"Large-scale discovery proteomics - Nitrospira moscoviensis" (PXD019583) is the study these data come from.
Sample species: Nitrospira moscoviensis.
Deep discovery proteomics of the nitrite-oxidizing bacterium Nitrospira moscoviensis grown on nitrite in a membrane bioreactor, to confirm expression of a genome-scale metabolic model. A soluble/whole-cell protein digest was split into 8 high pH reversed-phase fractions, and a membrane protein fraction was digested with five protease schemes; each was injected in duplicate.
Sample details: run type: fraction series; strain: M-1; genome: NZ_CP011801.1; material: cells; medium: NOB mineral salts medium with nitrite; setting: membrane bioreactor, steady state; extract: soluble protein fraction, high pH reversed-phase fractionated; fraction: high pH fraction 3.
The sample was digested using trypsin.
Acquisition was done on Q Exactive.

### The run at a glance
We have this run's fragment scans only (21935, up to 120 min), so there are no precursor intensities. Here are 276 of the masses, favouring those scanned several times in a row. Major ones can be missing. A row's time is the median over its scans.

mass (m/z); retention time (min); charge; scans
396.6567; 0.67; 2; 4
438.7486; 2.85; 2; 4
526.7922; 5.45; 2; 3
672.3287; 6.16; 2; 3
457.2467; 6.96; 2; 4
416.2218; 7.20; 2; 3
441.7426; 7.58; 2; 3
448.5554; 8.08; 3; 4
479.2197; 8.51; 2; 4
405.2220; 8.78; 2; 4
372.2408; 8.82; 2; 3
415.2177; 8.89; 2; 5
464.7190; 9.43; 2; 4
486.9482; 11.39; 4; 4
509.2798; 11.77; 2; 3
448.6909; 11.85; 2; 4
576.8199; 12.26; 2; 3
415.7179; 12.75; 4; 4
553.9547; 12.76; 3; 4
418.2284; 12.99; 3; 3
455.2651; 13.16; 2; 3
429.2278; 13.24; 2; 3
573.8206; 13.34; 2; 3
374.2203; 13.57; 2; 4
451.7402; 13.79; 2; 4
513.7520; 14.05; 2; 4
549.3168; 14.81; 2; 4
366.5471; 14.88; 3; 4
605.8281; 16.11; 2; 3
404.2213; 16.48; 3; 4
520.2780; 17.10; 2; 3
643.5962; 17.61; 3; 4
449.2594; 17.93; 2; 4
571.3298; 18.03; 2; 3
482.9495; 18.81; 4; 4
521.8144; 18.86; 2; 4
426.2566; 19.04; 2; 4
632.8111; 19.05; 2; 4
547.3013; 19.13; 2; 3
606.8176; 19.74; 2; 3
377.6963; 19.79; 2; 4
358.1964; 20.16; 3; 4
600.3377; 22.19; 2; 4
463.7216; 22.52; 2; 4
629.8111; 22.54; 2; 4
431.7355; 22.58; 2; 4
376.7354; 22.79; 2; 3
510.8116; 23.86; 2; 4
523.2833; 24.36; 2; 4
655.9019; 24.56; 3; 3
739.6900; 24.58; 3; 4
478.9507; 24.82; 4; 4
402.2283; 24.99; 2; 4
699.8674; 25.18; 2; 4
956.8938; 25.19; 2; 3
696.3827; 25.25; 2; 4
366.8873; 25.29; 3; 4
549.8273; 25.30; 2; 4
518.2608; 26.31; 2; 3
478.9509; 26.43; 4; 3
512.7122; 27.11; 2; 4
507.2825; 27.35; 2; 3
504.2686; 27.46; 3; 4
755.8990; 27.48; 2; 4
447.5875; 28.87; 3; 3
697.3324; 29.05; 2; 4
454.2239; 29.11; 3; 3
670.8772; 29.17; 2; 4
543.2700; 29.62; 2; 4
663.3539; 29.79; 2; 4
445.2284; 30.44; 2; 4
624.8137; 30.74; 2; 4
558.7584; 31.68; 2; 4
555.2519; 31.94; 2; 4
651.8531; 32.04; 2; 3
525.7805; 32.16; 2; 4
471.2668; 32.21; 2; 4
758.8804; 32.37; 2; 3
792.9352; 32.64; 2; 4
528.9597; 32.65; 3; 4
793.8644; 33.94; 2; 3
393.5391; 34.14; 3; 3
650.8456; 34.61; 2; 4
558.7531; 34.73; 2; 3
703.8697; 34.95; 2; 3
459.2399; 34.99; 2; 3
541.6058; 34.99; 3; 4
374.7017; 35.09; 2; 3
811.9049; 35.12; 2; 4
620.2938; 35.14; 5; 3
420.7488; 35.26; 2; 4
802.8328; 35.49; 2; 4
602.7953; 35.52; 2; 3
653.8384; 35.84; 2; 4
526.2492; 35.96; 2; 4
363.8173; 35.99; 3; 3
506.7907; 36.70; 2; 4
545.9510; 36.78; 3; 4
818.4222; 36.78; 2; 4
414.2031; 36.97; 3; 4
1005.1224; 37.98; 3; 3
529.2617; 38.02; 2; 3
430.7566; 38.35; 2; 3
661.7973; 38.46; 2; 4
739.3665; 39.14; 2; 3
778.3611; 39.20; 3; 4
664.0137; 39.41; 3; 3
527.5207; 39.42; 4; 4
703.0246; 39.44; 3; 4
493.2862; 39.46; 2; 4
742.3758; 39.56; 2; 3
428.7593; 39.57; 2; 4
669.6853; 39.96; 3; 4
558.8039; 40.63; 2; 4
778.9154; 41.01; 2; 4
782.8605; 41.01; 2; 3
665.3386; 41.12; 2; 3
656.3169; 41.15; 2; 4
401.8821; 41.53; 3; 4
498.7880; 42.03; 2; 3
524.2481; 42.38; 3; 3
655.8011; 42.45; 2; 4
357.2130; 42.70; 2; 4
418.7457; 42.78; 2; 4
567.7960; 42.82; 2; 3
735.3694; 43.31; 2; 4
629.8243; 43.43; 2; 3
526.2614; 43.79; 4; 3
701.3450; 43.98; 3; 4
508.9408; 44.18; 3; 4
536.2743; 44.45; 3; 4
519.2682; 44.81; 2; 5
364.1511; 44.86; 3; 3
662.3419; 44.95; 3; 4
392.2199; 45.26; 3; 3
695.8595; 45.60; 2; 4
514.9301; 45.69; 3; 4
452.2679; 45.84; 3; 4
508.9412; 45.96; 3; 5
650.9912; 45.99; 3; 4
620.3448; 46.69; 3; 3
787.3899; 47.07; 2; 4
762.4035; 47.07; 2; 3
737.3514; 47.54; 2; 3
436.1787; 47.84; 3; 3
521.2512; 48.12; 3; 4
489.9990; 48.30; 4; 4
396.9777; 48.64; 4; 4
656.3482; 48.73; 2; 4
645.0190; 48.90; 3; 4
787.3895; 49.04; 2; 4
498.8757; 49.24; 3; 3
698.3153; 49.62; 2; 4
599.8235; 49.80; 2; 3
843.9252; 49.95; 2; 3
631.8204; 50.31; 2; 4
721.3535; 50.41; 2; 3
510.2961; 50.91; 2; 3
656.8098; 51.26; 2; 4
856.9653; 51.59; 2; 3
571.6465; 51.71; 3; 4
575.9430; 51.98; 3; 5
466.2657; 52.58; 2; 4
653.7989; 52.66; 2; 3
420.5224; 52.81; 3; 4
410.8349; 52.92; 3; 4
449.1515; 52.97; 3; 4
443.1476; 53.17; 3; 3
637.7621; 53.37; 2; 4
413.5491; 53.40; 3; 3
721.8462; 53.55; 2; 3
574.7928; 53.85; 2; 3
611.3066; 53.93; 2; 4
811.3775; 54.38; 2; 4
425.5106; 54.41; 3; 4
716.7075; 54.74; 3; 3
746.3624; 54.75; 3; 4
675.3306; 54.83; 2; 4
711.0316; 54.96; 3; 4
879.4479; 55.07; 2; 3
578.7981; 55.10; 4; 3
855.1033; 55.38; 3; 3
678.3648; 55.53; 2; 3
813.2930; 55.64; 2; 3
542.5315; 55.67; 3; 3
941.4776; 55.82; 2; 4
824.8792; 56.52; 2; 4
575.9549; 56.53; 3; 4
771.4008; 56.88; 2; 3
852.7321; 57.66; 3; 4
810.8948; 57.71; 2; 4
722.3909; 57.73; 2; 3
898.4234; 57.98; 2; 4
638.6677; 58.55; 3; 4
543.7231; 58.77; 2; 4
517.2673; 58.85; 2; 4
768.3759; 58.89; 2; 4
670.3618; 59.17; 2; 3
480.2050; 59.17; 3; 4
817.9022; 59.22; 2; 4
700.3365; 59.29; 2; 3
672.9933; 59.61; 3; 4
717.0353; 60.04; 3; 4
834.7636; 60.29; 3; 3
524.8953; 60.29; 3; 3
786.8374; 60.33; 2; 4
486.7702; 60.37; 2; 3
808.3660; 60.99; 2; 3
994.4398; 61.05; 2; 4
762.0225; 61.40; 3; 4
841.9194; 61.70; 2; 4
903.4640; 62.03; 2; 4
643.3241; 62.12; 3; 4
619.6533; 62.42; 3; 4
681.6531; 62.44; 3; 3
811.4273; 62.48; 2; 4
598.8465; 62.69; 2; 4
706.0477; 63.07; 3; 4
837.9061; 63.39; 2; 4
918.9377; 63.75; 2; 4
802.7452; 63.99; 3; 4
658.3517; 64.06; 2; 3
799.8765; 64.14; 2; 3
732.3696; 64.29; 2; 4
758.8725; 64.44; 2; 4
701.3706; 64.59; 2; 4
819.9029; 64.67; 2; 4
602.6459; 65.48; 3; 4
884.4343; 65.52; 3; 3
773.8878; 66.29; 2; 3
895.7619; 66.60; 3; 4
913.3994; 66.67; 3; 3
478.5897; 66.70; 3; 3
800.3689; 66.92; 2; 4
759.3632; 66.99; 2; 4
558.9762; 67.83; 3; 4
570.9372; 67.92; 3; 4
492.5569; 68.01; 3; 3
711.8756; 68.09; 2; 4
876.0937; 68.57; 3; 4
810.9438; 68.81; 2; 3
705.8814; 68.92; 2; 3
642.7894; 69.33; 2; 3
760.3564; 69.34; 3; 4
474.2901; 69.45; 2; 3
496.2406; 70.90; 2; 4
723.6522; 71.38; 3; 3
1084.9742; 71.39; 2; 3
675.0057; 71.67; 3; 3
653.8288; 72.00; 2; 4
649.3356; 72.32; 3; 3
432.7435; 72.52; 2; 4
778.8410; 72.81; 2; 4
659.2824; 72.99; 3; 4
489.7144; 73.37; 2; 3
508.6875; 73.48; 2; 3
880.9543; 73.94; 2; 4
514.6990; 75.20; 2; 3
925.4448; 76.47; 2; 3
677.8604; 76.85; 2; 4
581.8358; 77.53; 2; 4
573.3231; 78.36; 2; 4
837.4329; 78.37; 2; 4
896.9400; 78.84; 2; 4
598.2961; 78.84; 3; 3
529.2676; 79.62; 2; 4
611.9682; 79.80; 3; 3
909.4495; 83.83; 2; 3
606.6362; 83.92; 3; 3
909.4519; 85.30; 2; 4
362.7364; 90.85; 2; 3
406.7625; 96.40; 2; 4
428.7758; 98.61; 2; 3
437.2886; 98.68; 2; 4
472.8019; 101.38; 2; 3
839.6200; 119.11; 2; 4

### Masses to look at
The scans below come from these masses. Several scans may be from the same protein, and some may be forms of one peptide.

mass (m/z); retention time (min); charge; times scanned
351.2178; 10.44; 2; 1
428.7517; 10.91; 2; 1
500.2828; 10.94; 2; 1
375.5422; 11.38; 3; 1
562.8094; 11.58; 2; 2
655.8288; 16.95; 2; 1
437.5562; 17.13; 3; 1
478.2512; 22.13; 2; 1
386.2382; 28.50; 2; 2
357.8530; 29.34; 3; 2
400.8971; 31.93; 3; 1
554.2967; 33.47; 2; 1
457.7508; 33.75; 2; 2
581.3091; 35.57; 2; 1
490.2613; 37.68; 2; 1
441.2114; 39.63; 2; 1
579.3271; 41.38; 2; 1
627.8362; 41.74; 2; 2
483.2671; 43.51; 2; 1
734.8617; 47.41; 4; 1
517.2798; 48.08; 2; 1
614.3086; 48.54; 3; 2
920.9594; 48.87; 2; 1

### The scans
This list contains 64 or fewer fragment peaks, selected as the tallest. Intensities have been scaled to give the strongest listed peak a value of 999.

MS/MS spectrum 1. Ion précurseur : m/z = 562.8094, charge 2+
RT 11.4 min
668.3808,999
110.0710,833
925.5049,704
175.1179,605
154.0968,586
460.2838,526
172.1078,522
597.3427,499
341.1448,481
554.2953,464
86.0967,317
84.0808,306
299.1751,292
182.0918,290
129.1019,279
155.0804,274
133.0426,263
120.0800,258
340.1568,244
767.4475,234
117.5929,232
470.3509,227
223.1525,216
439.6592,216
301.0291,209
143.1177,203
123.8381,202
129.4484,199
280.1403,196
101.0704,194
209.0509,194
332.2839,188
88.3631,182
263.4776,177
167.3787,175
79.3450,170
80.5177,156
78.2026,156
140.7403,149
Fragment matches:
175.1179 y1
460.2838 y4
597.3427 y5
299.1751 y5²⁺
668.3808 y6
767.4475 y7
182.0918 b2-H2O
340.1568 b4-H2O
341.1448 b4-NH3
101.0704 a1
172.1078 a2
554.2953 p-NH3²⁺
280.1403 int AHA
86.0967 imm(L/I)
110.0710 imm(H)
Best candidate: QASAVAHATLR
How sure: 99%
From: Tryptophan--tRNA ligase (trpS, A0A0K2GHJ2)

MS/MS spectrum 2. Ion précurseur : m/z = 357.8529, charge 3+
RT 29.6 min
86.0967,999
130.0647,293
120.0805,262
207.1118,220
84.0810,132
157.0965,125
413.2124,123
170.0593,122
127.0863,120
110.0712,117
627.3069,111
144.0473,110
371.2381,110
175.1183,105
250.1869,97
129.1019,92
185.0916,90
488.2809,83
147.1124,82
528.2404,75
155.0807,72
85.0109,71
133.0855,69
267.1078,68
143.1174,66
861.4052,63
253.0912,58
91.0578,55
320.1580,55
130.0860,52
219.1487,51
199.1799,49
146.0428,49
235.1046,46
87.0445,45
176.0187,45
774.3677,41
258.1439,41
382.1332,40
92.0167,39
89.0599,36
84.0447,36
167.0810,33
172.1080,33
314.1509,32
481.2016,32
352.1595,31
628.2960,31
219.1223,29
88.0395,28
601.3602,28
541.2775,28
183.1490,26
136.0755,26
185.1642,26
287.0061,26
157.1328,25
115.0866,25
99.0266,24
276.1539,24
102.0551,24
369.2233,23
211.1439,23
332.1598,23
Fragment matches:
147.1124 y1
276.1539 y2
413.2124 y3
207.1118 y3²⁺
528.2404 y4
627.3069 y5
774.3677 y6
861.4052 y7
320.1580 y8³⁺
211.1439 b2
129.1019 y1-H2O
130.0860 y1-NH3
258.1439 y2-H2O
183.1490 a2
157.0965 int PS-CO
167.0810 int PS-H2O
185.0916 int PS
235.1046 int SF
253.0912 int DH
267.1078 int HE
314.1509 int PSF-H2O
332.1598 int PSF
352.1595 int VDH
382.1332 int DHE
481.2016 int VDHE
84.0447 imm(E-H2O)
84.0810 imm(K-NH3)
86.0967 imm(L/I)
88.0395 imm(D)
102.0551 imm(E)
110.0712 imm(H)
120.0805 imm(F)
Best candidate: LPSFVDHEK
How sure: 99%
From: Putative Heat shock protein Hsp20 (NITMOv2_0607, A0A0K2G7W0)

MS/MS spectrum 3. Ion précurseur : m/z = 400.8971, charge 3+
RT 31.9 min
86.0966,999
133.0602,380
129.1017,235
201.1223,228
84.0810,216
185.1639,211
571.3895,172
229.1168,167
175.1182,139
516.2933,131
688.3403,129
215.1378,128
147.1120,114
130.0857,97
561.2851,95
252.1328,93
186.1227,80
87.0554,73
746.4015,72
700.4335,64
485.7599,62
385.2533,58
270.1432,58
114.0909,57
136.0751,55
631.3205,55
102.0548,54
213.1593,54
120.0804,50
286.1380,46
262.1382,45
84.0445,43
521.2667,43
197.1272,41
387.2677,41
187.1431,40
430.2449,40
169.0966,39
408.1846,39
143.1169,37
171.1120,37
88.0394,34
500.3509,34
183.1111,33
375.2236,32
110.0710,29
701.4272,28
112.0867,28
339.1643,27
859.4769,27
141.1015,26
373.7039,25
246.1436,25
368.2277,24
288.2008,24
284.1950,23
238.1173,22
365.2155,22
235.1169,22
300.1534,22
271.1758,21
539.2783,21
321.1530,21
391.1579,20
Fragment matches:
147.1120 y1
262.1382 y2
375.2236 y3
561.2851 y5
746.4015 y7
373.7039 y7²⁺
859.4769 y8
430.2449 y8²⁺
213.1593 b2
129.1017 y1-H2O
130.0857 y1-NH3
485.7599 y9-H2O²⁺
185.1639 a2
84.0445 imm(E-H2O)
84.0810 imm(K-NH3)
86.0966 imm(L/I)
88.0394 imm(D)
102.0548 imm(E)
Best candidate: LVELGKGELDK
How sure: 99%
From: Putative 3-hydroxyisobutyrate dehydrogenase (NITMOv2_2331, A0A0K2GCR0)
Probable co-eluting peptide: VEAIVLR (2+), giving y1 175.1182, b2 229.1168, y2 288.2008, b3 300.1534, y3 387.2677, y4 500.3509, y5 571.3895, y6 700.4335

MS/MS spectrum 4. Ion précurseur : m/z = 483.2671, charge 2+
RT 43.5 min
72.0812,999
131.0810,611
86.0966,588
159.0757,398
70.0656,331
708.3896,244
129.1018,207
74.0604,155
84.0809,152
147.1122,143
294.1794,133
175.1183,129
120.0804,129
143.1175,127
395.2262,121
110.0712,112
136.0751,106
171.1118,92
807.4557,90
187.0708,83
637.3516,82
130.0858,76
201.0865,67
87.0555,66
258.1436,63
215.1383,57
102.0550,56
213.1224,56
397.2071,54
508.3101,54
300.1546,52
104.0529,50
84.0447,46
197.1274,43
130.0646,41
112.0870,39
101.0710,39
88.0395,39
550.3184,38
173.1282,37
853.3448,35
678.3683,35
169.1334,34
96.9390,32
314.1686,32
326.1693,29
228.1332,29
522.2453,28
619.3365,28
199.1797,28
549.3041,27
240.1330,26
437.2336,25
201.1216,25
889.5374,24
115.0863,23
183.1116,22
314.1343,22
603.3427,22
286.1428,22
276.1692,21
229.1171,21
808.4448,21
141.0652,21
Fragment matches:
147.1122 y1
294.1794 y2
395.2262 y3
508.3101 y4
637.3516 y5
708.3896 y6
807.4557 y7
159.0757 b2
258.1436 b3
129.1018 y1-H2O
130.0858 y1-NH3
276.1692 y2-H2O
619.3365 y5-H2O
141.0652 b2-H2O
240.1330 b3-H2O
131.0810 a2
143.1175 int AV-CO
171.1118 int AV
197.1274 int LT-H2O
201.0865 int AE
215.1383 int LT
300.1546 int VAE
314.1686 int AEL
72.0812 imm(V)
74.0604 imm(T)
84.0447 imm(E-H2O)
84.0809 imm(K-NH3)
86.0966 imm(L/I)
102.0550 imm(E)
120.0804 imm(F)
Best candidate: SAVAELTFK
How sure: 99%
From: Putative 3-hydroxyisobutyrate dehydrogenase (NITMOv2_2331, A0A0K2GCR0)

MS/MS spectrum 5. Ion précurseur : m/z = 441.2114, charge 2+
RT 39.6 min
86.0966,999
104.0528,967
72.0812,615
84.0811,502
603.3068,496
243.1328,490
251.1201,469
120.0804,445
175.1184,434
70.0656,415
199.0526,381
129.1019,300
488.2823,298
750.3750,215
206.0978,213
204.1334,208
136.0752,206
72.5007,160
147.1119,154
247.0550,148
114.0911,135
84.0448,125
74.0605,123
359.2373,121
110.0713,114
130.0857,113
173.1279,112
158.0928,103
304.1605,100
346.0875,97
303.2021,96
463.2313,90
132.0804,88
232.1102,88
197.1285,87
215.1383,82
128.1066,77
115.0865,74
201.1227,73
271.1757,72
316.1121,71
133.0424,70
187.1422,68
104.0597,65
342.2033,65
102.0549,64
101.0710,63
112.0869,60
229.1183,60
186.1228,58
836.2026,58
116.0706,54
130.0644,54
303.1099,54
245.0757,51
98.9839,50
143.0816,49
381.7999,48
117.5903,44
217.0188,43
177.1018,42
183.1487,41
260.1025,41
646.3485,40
Fragment matches:
175.1184 y1
359.2373 y3
488.2823 y4
603.3068 y5
750.3750 y6
158.0928 y1-NH3
271.1757 y2-NH3
251.1201 a2
245.0757 int DE
316.1121 int DEA
84.0448 imm(E-H2O)
86.0966 imm(L/I)
102.0549 imm(E)
104.0528 imm(M)
112.0869 imm(R-NH3)
120.0804 imm(F)
Best candidate: MFDEALR
How sure: 99%
From: Putative Heat shock protein Hsp20 (NITMOv2_0607, A0A0K2G7W0)

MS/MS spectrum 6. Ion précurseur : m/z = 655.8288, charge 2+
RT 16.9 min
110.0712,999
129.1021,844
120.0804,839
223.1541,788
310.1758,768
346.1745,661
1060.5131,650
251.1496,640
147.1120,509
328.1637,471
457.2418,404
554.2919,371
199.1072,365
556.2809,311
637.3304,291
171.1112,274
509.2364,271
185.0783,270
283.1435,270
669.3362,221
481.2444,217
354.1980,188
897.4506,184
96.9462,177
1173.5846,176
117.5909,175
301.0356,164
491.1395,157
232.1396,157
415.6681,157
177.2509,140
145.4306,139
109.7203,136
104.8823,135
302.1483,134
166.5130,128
Fragment matches:
232.1396 y2
669.3362 y6
897.4506 y8
1060.5131 y9
251.1496 b2
223.1541 a2
110.0712 imm(H)
Best candidate: HLYEVTQHAGR
How sure: 99%
From: Archease domain-containing protein (NITMOv2_3248, A0A0K2GFA8)

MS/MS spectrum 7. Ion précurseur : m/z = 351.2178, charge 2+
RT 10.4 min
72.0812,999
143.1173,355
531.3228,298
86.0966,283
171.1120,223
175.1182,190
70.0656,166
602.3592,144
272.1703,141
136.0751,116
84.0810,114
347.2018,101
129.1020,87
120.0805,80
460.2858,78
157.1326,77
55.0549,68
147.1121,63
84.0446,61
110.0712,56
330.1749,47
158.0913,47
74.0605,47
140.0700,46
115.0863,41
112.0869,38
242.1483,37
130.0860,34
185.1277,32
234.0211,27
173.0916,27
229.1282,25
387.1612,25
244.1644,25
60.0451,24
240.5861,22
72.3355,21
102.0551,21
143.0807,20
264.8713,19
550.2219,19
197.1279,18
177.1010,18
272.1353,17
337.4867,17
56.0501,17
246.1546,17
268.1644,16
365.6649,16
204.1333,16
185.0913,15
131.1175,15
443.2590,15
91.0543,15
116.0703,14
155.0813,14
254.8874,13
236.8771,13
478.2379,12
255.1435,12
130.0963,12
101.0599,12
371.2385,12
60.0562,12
Fragment matches:
175.1182 y1
246.1546 y2
347.2018 y3
460.2858 y4
531.3228 y5
602.3592 y6
171.1120 b2
242.1483 b3
158.0913 y1-NH3
229.1282 y2-NH3
330.1749 y3-NH3
443.2590 y4-NH3
143.1173 a2
115.0863 int AA-CO
143.0807 int AA
155.0813 int TA-H2O
157.1326 int AL-CO
173.0916 int TA
185.1277 int AL
72.0812 imm(V)
74.0605 imm(T)
86.0966 imm(L/I)
112.0869 imm(R-NH3)
Best candidate: VAALTAR
How sure: 99%
From: Dihydrofolate synthase/folylpolyglutamate synthase (folC, A0A0K2GAG2)

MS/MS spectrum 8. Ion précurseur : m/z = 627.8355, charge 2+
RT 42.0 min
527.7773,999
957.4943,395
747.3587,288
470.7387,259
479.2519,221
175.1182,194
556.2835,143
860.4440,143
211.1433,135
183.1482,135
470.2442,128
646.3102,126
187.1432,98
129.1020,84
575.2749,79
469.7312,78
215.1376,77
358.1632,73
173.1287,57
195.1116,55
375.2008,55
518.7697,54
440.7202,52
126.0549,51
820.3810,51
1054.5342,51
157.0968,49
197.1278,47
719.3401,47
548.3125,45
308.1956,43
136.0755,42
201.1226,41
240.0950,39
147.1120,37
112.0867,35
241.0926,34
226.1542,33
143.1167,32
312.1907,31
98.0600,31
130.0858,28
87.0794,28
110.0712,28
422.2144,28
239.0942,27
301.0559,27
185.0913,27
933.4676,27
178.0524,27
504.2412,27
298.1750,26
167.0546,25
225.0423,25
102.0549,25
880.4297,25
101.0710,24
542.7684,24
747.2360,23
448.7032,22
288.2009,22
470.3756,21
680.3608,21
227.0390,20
Fragment matches:
175.1182 y1
375.2008 y3
504.2412 y4
575.2749 y5
646.3102 y6
747.3587 y7
860.4440 y8
957.4943 y9
479.2519 y9²⁺
527.7773 y10²⁺
201.1226 b2
298.1750 b3
422.2144 y8-NH3²⁺
470.2442 y9-H2O²⁺
470.7387 y9-NH3²⁺
518.7697 y10-H2O²⁺
173.1287 a2
157.0968 int SP-CO
183.1482 int PL-CO
185.0913 int SP
187.1432 int LT-CO
195.1116 int PP
197.1278 int LT-H2O
211.1433 int PL
215.1376 int LT
308.1956 int PPL
312.1907 int PLT
102.0549 imm(E)
112.0867 imm(R-NH3)
Best candidate: LSPPLTAAEAER
How sure: 99%
From: PIN domain-containing protein (NITMOv2_3055, A0A0K2GF36)

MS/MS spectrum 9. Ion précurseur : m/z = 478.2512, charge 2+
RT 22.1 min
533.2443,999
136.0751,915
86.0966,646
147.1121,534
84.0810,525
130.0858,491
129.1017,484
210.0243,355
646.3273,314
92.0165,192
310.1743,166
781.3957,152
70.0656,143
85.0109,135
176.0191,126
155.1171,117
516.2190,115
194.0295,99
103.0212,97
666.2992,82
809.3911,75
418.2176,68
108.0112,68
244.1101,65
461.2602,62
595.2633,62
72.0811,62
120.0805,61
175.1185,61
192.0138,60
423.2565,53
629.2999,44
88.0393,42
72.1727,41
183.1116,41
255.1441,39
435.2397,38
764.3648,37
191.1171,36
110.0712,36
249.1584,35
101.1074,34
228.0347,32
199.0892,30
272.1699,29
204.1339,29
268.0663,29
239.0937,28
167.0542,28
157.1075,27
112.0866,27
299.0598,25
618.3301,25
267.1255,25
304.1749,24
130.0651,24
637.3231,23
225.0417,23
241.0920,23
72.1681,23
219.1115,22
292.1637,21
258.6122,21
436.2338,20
Fragment matches:
147.1121 y1
310.1743 y2
423.2565 y3
304.1749 b2
418.2176 b3
533.2443 b4
267.1255 b4²⁺
646.3273 b5
809.3911 b6
129.1017 y1-H2O
130.0858 y1-NH3
292.1637 y2-H2O
516.2190 b4-NH3
258.6122 b4-NH3²⁺
629.2999 b5-NH3
618.3301 a5
781.3957 a6
84.0810 imm(K-NH3)
86.0966 imm(L/I)
88.0393 imm(D)
101.1074 imm(K)
112.0866 imm(R-NH3)
120.0805 imm(F)
136.0751 imm(Y)
Best candidate: RFNDLYK
How sure: 98%
From: Tryptophan--tRNA ligase (trpS, A0A0K2GHJ2)

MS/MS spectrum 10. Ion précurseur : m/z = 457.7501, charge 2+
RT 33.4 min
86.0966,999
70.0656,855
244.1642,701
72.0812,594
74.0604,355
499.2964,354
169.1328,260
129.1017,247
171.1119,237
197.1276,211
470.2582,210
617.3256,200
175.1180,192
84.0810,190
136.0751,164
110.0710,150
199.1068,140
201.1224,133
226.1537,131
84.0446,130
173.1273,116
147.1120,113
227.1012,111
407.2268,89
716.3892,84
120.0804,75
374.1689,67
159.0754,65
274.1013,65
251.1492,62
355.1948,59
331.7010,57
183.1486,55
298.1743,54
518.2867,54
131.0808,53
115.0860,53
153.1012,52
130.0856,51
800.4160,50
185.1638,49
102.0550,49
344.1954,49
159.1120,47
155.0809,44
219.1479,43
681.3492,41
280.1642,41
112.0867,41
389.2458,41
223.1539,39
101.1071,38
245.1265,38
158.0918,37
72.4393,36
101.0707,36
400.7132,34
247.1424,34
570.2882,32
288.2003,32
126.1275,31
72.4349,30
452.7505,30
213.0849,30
Fragment matches:
147.1120 y1
244.1642 y2
470.2582 y4
617.3256 y5
716.3892 y6
407.2268 y7²⁺
199.1068 b2
298.1743 b3
129.1017 y1-H2O
130.0856 y1-NH3
226.1537 y2-H2O
355.1948 y3-H2O
280.1642 b3-H2O
74.0604 a1
171.1119 a2
169.1328 int PV-CO
197.1276 int PV
219.1479 int VF-CO
227.1012 int PE
245.1265 int FP
247.1424 int VF
344.1954 int PVF
374.1689 int FPE
570.2882 int PVFPE
70.0656 imm(P)
72.0812 imm(V)
84.0446 imm(E-H2O)
84.0810 imm(K-NH3)
101.1071 imm(K)
102.0550 imm(E)
120.0804 imm(F)
Best candidate: TPVFPEPK
How sure: 99%
From: Tryptophan--tRNA ligase (trpS, A0A0K2GHJ2)

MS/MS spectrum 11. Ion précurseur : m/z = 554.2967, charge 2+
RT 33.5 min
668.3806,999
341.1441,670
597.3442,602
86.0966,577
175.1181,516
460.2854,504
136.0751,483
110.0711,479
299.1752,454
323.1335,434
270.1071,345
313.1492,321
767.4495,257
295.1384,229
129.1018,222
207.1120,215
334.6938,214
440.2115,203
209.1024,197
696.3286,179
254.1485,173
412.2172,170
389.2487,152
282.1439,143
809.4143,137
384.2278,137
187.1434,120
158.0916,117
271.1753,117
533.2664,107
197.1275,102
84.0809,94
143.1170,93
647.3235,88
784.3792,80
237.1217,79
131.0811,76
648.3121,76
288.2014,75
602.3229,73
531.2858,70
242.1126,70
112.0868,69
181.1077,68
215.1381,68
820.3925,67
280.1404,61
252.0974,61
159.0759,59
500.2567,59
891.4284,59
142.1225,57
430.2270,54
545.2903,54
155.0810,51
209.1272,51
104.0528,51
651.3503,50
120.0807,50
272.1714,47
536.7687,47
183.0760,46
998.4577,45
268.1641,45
Relative to scan 1, the neutral mass is about 17.03 Da lighter. Shared peaks include that scan's y1, y4, y5, y5²⁺, y6 and y7.
Fragment matches:
175.1181 y1
288.2014 y2
389.2487 y3
460.2854 y4
597.3442 y5
299.1752 y5²⁺
668.3806 y6
334.6938 y6²⁺
767.4495 y7
384.2278 y7²⁺
183.0760 b2
270.1071 b3
341.1441 b4
440.2115 b5
648.3121 b7
820.3925 b9
158.0916 y1-NH3
271.1753 y2-NH3
651.3503 y6-NH3
252.0974 b3-H2O
323.1335 b4-H2O
155.0810 a2
242.1126 a3
313.1492 a4
412.2172 a5
545.2903 p-H2O²⁺
131.0811 int AS-CO
159.0759 int AS
181.1077 int AH-CO
187.1434 int TL-CO
197.1275 int TL-H2O
209.1024 int AH
215.1381 int TL
280.1404 int AHA
86.0966 imm(L/I)
110.0711 imm(H)
112.0868 imm(R-NH3)
Best candidate: (-17.03)-QASAVAHATLR
How sure: 99%
From: Tryptophan--tRNA ligase (trpS, A0A0K2GHJ2)

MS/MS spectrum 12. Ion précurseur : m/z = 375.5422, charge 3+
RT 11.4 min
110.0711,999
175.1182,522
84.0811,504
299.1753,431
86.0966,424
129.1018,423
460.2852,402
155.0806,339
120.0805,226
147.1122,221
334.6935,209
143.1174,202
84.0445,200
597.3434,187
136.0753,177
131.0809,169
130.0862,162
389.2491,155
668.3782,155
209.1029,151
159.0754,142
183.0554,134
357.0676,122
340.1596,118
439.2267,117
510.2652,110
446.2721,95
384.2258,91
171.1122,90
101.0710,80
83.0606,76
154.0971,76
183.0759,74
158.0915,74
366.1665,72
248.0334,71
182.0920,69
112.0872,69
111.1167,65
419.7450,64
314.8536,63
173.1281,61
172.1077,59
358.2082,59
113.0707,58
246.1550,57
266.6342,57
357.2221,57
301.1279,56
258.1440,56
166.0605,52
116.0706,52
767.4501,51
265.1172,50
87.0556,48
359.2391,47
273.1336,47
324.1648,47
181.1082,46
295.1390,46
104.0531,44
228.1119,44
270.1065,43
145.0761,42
Same neutral mass as scan 1, in a different charge state and at about the same time. Shared peaks include that scan's y1, y4, y5, y5²⁺, y6 and y7.
Fragment matches:
175.1182 y1
389.2491 y3
460.2852 y4
597.3434 y5
299.1753 y5²⁺
668.3782 y6
334.6935 y6²⁺
767.4501 y7
384.2258 y7²⁺
419.7450 y8²⁺
158.0915 y1-NH3
182.0920 b2-H2O
183.0759 b2-NH3
270.1065 b3-NH3
340.1596 b4-H2O
439.2267 b5-H2O
510.2652 b6-H2O
324.1648 b7-H2O²⁺
101.0710 a1
172.1077 a2
131.0809 int AS-CO
143.1174 int AV-CO
159.0754 int AS
171.1122 int AV
181.1082 int AH-CO
209.1029 int AH
258.1440 int SAV
84.0445 imm(Q-NH3)
86.0966 imm(L/I)
110.0711 imm(H)
112.0872 imm(R-NH3)
Best candidate: QASAVAHATLR
How sure: 99%
From: Tryptophan--tRNA ligase (trpS, A0A0K2GHJ2)

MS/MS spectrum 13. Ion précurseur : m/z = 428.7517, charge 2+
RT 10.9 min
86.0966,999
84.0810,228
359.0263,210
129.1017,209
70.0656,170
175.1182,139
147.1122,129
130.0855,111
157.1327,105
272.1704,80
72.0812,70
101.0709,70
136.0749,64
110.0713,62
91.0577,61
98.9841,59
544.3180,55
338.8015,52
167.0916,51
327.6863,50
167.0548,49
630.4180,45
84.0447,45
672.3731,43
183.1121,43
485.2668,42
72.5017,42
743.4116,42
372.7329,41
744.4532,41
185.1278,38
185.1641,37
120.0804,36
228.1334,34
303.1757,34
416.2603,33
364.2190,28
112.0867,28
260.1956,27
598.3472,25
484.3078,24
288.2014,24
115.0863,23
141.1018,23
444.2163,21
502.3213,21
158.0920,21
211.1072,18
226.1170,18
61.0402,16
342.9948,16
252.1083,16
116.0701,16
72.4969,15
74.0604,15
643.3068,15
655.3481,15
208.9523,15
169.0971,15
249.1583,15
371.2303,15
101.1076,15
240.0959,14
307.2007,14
Fragment matches:
175.1182 y1
288.2014 y2
416.2603 y3
544.3180 y4
672.3731 y5
743.4116 y6
185.1278 b2
158.0920 y1-NH3
655.3481 y5-NH3
157.1327 a2
84.0447 imm(Q-NH3)
86.0966 imm(L/I)
101.0709 imm(Q)
112.0867 imm(R-NH3)
Best candidate: LAQQQLR
How sure: 99%
From: tRNA modification GTPase MnmE (trmE, A0A0K2G715)
Probable co-eluting peptide: LNKELIK (2+), giving y1 147.1122, b2 228.1334, y2 260.1956, b4 485.2668, y4 502.3213, y5 630.4180, y6 744.4532

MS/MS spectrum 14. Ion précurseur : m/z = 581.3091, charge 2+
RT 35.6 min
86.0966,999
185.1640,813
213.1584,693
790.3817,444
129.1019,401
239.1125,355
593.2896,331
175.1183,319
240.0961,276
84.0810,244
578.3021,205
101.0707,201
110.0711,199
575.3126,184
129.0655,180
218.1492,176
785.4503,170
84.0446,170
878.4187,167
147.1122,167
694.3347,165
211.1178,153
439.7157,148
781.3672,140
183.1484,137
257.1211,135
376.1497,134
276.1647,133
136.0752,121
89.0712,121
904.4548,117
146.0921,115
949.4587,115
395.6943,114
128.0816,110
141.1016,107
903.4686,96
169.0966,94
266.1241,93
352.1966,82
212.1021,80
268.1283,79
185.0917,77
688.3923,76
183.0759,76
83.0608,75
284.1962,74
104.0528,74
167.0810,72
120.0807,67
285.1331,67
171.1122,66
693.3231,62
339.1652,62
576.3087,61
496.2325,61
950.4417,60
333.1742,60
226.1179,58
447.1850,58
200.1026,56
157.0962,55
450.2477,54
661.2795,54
Fragment matches:
147.1122 y1
218.1492 y2
333.1742 y3
496.2325 y4
593.2896 y5
694.3347 y6
781.3672 y7
878.4187 y8
439.7157 y8²⁺
949.4587 y9
213.1584 b2
284.1962 b3
129.1019 y1-H2O
185.1640 a2
141.1016 int AP-CO
157.0962 int PS-CO
167.0810 int PS-H2O
169.0966 int AP
171.1122 int VA
185.0917 int PS
376.1497 int PYD
447.1850 int PYDA
661.2795 int PSTPYD
84.0810 imm(K-NH3)
86.0966 imm(L/I)
136.0752 imm(Y)
Best candidate: LVAPSTPYDAK
How sure: 99%
From: 2-oxoisovalerate dehydrogenase, beta subunit (bkdAB, A0A0K2G6B2)
Probable co-eluting peptide: QQLPDQFQR (2+), giving y1 175.1183, b2 257.1211, y4 578.3021, y5 693.3231, y6 790.3817, y7 903.4686

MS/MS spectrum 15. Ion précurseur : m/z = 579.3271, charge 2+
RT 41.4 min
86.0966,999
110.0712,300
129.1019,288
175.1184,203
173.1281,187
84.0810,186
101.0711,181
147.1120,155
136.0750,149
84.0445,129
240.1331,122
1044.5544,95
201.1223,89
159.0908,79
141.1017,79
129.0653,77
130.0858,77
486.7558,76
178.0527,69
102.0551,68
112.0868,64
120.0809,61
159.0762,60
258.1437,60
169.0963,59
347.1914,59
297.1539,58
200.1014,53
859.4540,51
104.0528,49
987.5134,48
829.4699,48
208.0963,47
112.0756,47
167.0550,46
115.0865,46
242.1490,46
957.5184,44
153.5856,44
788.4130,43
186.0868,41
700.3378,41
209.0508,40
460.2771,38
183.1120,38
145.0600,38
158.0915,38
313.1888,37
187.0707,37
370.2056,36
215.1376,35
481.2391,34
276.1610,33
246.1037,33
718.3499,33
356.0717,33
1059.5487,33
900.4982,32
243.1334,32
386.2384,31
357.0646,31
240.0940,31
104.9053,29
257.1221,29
Fragment matches:
147.1120 y1
347.1914 y3
460.2771 y4
829.4699 y8
900.4982 y9
957.5184 y10
1044.5544 y11
201.1223 b2
258.1437 b3
129.1019 y1-H2O
130.0858 y1-NH3
183.1120 b2-H2O
240.1331 b3-H2O
173.1281 a2
186.0868 int GAG
200.1014 int AGA
242.1490 int GAL
257.1221 int GAGA
370.2056 int GALQ
84.0445 imm(E-H2O)
84.0810 imm(K-NH3)
86.0966 imm(L/I)
101.0711 imm(Q)
102.0551 imm(E)
Best candidate: ISGAGALQIAEK
How sure: 99%
From: tRNA modification GTPase MnmE (trmE, A0A0K2G715)

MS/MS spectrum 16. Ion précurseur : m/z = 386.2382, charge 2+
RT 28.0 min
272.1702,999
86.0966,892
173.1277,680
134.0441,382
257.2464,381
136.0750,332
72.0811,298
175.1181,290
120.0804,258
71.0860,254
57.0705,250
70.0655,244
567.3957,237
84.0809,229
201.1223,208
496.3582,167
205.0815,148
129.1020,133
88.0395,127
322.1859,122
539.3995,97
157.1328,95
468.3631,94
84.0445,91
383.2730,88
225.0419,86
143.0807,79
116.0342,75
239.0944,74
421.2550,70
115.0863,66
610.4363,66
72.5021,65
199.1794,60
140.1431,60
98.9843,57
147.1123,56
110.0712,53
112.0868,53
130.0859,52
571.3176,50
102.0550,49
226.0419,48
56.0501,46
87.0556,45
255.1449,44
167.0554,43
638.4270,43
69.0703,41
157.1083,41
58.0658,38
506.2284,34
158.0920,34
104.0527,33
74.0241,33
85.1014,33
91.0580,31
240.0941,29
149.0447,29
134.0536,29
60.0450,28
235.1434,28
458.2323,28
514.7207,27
Fragment matches:
134.0441 y1
205.0815 y2
383.2730 b3
496.3582 b4
567.3957 b5
638.4270 b6
116.0342 y1-H2O
468.3631 a4
539.3995 a5
610.4363 a6
86.0966 imm(L/I)
88.0395 imm(D)
112.0868 imm(R-NH3)
Best candidate: RILIAAD
How sure: 95%
From: Putative Heat shock protein Hsp20 (NITMOv2_0607, A0A0K2G7W0)

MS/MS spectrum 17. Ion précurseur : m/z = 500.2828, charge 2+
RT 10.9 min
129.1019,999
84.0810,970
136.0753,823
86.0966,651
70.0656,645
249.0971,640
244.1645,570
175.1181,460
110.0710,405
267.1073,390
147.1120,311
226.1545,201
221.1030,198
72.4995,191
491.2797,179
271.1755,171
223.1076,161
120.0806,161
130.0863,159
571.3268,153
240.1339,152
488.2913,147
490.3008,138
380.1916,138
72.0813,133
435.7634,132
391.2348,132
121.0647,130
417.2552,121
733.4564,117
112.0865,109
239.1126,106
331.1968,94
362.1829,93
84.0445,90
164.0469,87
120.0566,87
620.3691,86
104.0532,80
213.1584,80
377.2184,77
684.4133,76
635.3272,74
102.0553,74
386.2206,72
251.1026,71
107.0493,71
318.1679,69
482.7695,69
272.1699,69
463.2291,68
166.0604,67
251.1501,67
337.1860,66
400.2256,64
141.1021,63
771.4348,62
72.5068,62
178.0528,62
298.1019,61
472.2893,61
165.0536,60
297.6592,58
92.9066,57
Fragment matches:
147.1120 y1
244.1645 y2
391.2348 y3
620.3691 y5
733.4564 y6
435.7634 y7²⁺
267.1073 b2
380.1916 b3
129.1019 y1-H2O
130.0863 y1-NH3
226.1545 y2-H2O
249.0971 b2-H2O
362.1829 b3-H2O
463.2291 b4-H2O
102.0553 a1
239.1126 a2
491.2797 p-H2O²⁺
251.1501 int HL
377.2184 int TKF
490.3008 int LTKF
70.0656 imm(P)
84.0445 imm(E-H2O)
84.0810 imm(K-NH3)
86.0966 imm(L/I)
110.0710 imm(H)
120.0806 imm(F)
Best candidate: EHLTKFPK
How sure: 99%
From: Tryptophan--tRNA ligase (trpS, A0A0K2GHJ2)

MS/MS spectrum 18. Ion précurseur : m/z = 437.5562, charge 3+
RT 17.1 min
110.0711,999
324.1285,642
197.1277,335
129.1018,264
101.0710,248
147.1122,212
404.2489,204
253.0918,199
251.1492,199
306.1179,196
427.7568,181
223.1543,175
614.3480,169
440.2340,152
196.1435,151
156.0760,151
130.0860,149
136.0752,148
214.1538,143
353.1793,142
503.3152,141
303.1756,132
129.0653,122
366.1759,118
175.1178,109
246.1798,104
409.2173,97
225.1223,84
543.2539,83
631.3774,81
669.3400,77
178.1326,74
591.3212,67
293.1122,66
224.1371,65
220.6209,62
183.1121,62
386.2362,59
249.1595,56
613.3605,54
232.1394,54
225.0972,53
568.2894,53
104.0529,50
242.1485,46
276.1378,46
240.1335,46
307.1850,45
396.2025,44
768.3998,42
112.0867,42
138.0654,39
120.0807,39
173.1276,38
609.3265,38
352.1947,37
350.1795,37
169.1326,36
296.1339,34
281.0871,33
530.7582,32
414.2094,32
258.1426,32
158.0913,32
Same neutral mass as scan 6, at another charge and at about the same time. Shared peaks include scan 6's b2, y2 and y6.
Fragment matches:
175.1178 y1
232.1394 y2
303.1756 y3
440.2340 y4
220.6209 y4²⁺
568.2894 y5
669.3400 y6
768.3998 y7
530.7582 y9²⁺
251.1492 b2
414.2094 b3
543.2539 b4
158.0913 y1-NH3
276.1378 y5-NH3²⁺
396.2025 b3-H2O
223.1543 a2
101.0710 imm(Q)
110.0711 imm(H)
112.0867 imm(R-NH3)
136.0752 imm(Y)
Best candidate: HLYEVTQHAGR
How sure: 99%
From: Archease domain-containing protein (NITMOv2_3248, A0A0K2GFA8)

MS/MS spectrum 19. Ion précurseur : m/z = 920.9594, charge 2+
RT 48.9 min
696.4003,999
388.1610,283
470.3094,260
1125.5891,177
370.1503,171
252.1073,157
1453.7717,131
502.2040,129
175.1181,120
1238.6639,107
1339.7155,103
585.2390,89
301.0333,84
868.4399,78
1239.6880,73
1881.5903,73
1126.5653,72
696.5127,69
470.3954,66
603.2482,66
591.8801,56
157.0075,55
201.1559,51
Fragment matches:
175.1181 y1
470.3094 y4
696.4003 y6
1125.5891 y10
1238.6639 y11
1339.7155 y12
1453.7717 y13
388.1610 b3
502.2040 b4
603.2482 b5
868.4399 y15-H2O²⁺
370.1503 b3-H2O
585.2390 b5-H2O
252.1073 int HN
Best candidate: SYHNTINLSDPEPVVR
How sure: 90%
From: Tryptophan--tRNA ligase (trpS, A0A0K2GHJ2)

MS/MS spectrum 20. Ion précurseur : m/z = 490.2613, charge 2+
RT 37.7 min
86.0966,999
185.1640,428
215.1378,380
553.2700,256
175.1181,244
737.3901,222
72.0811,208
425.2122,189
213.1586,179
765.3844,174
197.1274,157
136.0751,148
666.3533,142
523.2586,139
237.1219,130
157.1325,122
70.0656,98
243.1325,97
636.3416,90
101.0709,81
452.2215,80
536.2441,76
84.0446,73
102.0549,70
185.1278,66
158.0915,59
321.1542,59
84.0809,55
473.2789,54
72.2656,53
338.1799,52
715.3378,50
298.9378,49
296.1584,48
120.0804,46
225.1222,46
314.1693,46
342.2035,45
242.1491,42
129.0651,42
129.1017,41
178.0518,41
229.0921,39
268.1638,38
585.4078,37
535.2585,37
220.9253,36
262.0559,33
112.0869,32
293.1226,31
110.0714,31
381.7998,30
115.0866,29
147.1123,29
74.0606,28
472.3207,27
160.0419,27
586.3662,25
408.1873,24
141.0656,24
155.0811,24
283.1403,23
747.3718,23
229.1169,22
Fragment matches:
175.1181 y1
338.1799 y2
425.2122 y3
553.2700 y4
666.3533 y5
737.3901 y6
243.1325 b2
314.1693 b3
158.0915 y1-NH3
321.1542 y2-NH3
408.1873 y3-NH3
535.2585 y4-H2O
536.2441 y4-NH3
225.1222 b2-H2O
296.1584 b3-H2O
102.0549 a1
215.1378 a2
157.1325 int LA-CO
185.1278 int LA
242.1491 int LQ
84.0446 imm(E-H2O)
86.0966 imm(L/I)
101.0709 imm(Q)
112.0869 imm(R-NH3)
136.0751 imm(Y)
Best candidate: ELALQSYR
How sure: 99%
From: Protein CbbQ (cbbQ, A0A0K2GIM7)
Probable co-eluting peptide: LVEIAGGYR (2+), giving b2 213.1586, b3 342.2035, y4 452.2215, y5 523.2586, y6 636.3416, y7 765.3844

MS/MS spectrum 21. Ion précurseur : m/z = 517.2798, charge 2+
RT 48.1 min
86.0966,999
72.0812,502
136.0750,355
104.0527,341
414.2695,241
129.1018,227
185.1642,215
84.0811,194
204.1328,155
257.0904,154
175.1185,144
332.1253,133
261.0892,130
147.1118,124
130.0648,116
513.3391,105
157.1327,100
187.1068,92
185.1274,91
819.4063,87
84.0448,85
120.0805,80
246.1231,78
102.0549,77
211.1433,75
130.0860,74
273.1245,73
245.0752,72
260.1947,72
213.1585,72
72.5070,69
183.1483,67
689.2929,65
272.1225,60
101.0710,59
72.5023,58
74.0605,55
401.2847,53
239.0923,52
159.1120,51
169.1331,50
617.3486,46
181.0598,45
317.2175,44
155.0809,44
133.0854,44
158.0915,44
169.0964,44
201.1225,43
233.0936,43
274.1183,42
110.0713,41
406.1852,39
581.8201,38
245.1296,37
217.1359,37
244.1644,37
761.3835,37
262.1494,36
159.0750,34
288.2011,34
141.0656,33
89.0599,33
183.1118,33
Fragment matches:
147.1118 y1
204.1328 y2
317.2175 y3
414.2695 y4
513.3391 y5
245.0752 b2
129.1018 y1-H2O
130.0860 y1-NH3
187.1068 y2-NH3
102.0549 a1
183.1483 int PI-CO
185.1642 int IV-CO
211.1433 int PI
213.1585 int IV
72.0812 imm(V)
84.0448 imm(E-H2O)
84.0811 imm(K-NH3)
86.0966 imm(L/I)
136.0750 imm(Y)
Best candidate: EDYIVPIGK
How sure: 99%
From: 2-oxoisovalerate dehydrogenase, beta subunit (bkdAB, A0A0K2G6B2)

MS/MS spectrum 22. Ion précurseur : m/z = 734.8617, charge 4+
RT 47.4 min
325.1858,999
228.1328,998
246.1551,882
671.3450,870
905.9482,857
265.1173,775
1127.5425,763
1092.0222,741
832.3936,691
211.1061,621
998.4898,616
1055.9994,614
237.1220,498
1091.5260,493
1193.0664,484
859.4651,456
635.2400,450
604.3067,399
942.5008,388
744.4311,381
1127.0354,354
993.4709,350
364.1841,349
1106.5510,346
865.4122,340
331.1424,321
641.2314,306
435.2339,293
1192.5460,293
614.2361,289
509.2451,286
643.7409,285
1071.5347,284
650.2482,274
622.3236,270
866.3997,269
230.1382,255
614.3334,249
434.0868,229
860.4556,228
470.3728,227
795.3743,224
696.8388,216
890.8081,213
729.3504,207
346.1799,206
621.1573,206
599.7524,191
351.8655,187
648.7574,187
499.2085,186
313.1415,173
Fragment matches:
744.4311 y7
859.4651 y8
1071.5347 y10
614.3334 y11²⁺
671.3450 y12²⁺
905.9482 y16²⁺
604.3067 y16³⁺
998.4898 y19²⁺
1055.9994 y20²⁺
1091.5260 y21²⁺
1127.0354 y22²⁺
1192.5460 y23²⁺
795.3743 y23³⁺
228.1328 b2
325.1858 b3
211.1061 b2-NH3
331.1424 int QMA
1092.0222 y21²⁺+i
1127.5425 y22²⁺+i
Best candidate: VQPVQMAADGGAPEKDNRPDDIVAGQTR as its M+1 isotope
How sure: 90%
From: Putative Type IV pili biogenesis protein PilQ (NITMOv2_1246, A0A0K2G9X9)

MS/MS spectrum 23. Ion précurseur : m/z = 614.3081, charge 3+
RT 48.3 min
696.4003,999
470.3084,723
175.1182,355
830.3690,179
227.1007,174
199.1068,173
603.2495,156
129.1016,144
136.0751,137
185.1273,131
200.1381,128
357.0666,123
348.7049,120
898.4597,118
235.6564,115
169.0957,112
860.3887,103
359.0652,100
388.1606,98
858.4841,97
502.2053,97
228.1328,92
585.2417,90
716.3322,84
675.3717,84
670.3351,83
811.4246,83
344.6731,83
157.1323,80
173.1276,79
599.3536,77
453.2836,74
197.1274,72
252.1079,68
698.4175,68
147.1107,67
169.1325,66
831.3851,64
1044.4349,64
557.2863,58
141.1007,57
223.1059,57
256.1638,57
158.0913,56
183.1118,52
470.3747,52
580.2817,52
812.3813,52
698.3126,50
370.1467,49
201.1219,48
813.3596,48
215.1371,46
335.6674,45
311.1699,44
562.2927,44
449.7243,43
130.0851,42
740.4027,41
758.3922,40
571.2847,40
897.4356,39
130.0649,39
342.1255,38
The same neutral mass as scan 19, in a different charge state. Shared peaks include that scan's b3, b4, b5, y1, y4 and y6.
Fragment matches:
175.1182 y1
470.3084 y4
235.6564 y4²⁺
599.3536 y5
696.4003 y6
348.7049 y6²⁺
811.4246 y7
898.4597 y8
388.1606 b3
502.2053 b4
603.2495 b5
716.3322 b6
830.3690 b7
158.0913 y1-NH3
453.2836 y4-NH3
370.1467 b3-H2O
585.2417 b5-H2O
698.3126 b6-H2O
813.3596 b7-NH3
223.1059 a2
169.1325 int PV-CO
173.1276 int LS-CO
183.1118 int LS-H2O
197.1274 int PV
199.1068 int PE-CO
200.1381 int IN-CO
201.1219 int LS
215.1371 int TI
227.1007 int PE
228.1328 int IN
252.1079 int HN
342.1255 int DPE
136.0751 imm(Y)
Best candidate: SYHNTINLSDPEPVVR
How sure: 99%
From: Tryptophan--tRNA ligase (trpS, A0A0K2GHJ2)

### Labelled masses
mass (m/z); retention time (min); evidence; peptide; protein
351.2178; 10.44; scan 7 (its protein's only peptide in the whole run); VAALTAR; folC (rests on one peptide)
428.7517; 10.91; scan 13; LAQQQLR; trmE
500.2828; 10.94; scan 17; EHLTKFPK; trpS
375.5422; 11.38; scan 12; QASAVAHATLR; trpS
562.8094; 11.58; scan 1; QASAVAHATLR; trpS
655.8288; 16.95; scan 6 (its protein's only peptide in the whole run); HLYEVTQHAGR; Archease domain-containing protein (A0A0K2GFA8) (rests on one peptide)
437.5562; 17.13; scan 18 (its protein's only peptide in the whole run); HLYEVTQHAGR; Archease domain-containing protein (A0A0K2GFA8) (rests on one peptide)
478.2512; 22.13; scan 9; RFNDLYK; trpS
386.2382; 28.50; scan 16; RILIAAD; Putative Heat shock protein Hsp20 (A0A0K2G7W0)
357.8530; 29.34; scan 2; LPSFVDHEK; Putative Heat shock protein Hsp20 (A0A0K2G7W0)
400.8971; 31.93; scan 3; LVELGKGELDK; Putative 3-hydroxyisobutyrate dehydrogenase (A0A0K2GCR0)
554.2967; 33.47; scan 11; (-17.03)-QASAVAHATLR; trpS
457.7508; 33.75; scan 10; TPVFPEPK; trpS
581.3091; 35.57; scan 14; LVAPSTPYDAK; bkdAB
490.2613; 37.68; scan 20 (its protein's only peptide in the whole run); ELALQSYR; cbbQ (rests on one peptide)
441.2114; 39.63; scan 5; MFDEALR; Putative Heat shock protein Hsp20 (A0A0K2G7W0)
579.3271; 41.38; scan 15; ISGAGALQIAEK; trmE
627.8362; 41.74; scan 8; LSPPLTAAEAER; PIN domain-containing protein (A0A0K2GF36)
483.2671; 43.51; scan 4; SAVAELTFK; Putative 3-hydroxyisobutyrate dehydrogenase (A0A0K2GCR0)
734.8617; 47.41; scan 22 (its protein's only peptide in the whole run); VQPVQMAADGGAPEKDNRPDDIVAGQTR as its M+1 isotope; Putative Type IV pili biogenesis protein PilQ (A0A0K2G9X9) (rests on one peptide)
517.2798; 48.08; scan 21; EDYIVPIGK; bkdAB
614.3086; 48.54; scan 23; SYHNTINLSDPEPVVR; trpS
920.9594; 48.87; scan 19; SYHNTINLSDPEPVVR; trpS

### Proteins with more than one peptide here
- Scans 1, 9, 10, 11, 12, 17, 19 and 23: 5 peptides of Tryptophan--tRNA ligase (trpS, A0A0K2GHJ2). These scans cover residues 168-190, 202-217 and 312-322 of its 330 residues.
- Scans 2, 5 and 16: 3 peptides of Putative Heat shock protein Hsp20 (NITMOv2_0607, A0A0K2G7W0). These scans cover residues 24-30, 108-116 and 140-146 of its 146 residues.
- Scans 3 and 4: 2 peptides of Putative 3-hydroxyisobutyrate dehydrogenase (NITMOv2_2331, A0A0K2GCR0). These scans cover residues 273-292 of its 296 residues.
- Scans 13 and 15: 2 peptides of tRNA modification GTPase MnmE (trmE, A0A0K2G715). These scans cover residues 26-37 and 161-167 of its 475 residues.
- Scans 14 and 21: 2 peptides of 2-oxoisovalerate dehydrogenase, beta subunit (bkdAB, A0A0K2G6B2). These scans cover residues 150-160 and 192-200 of its 331 residues.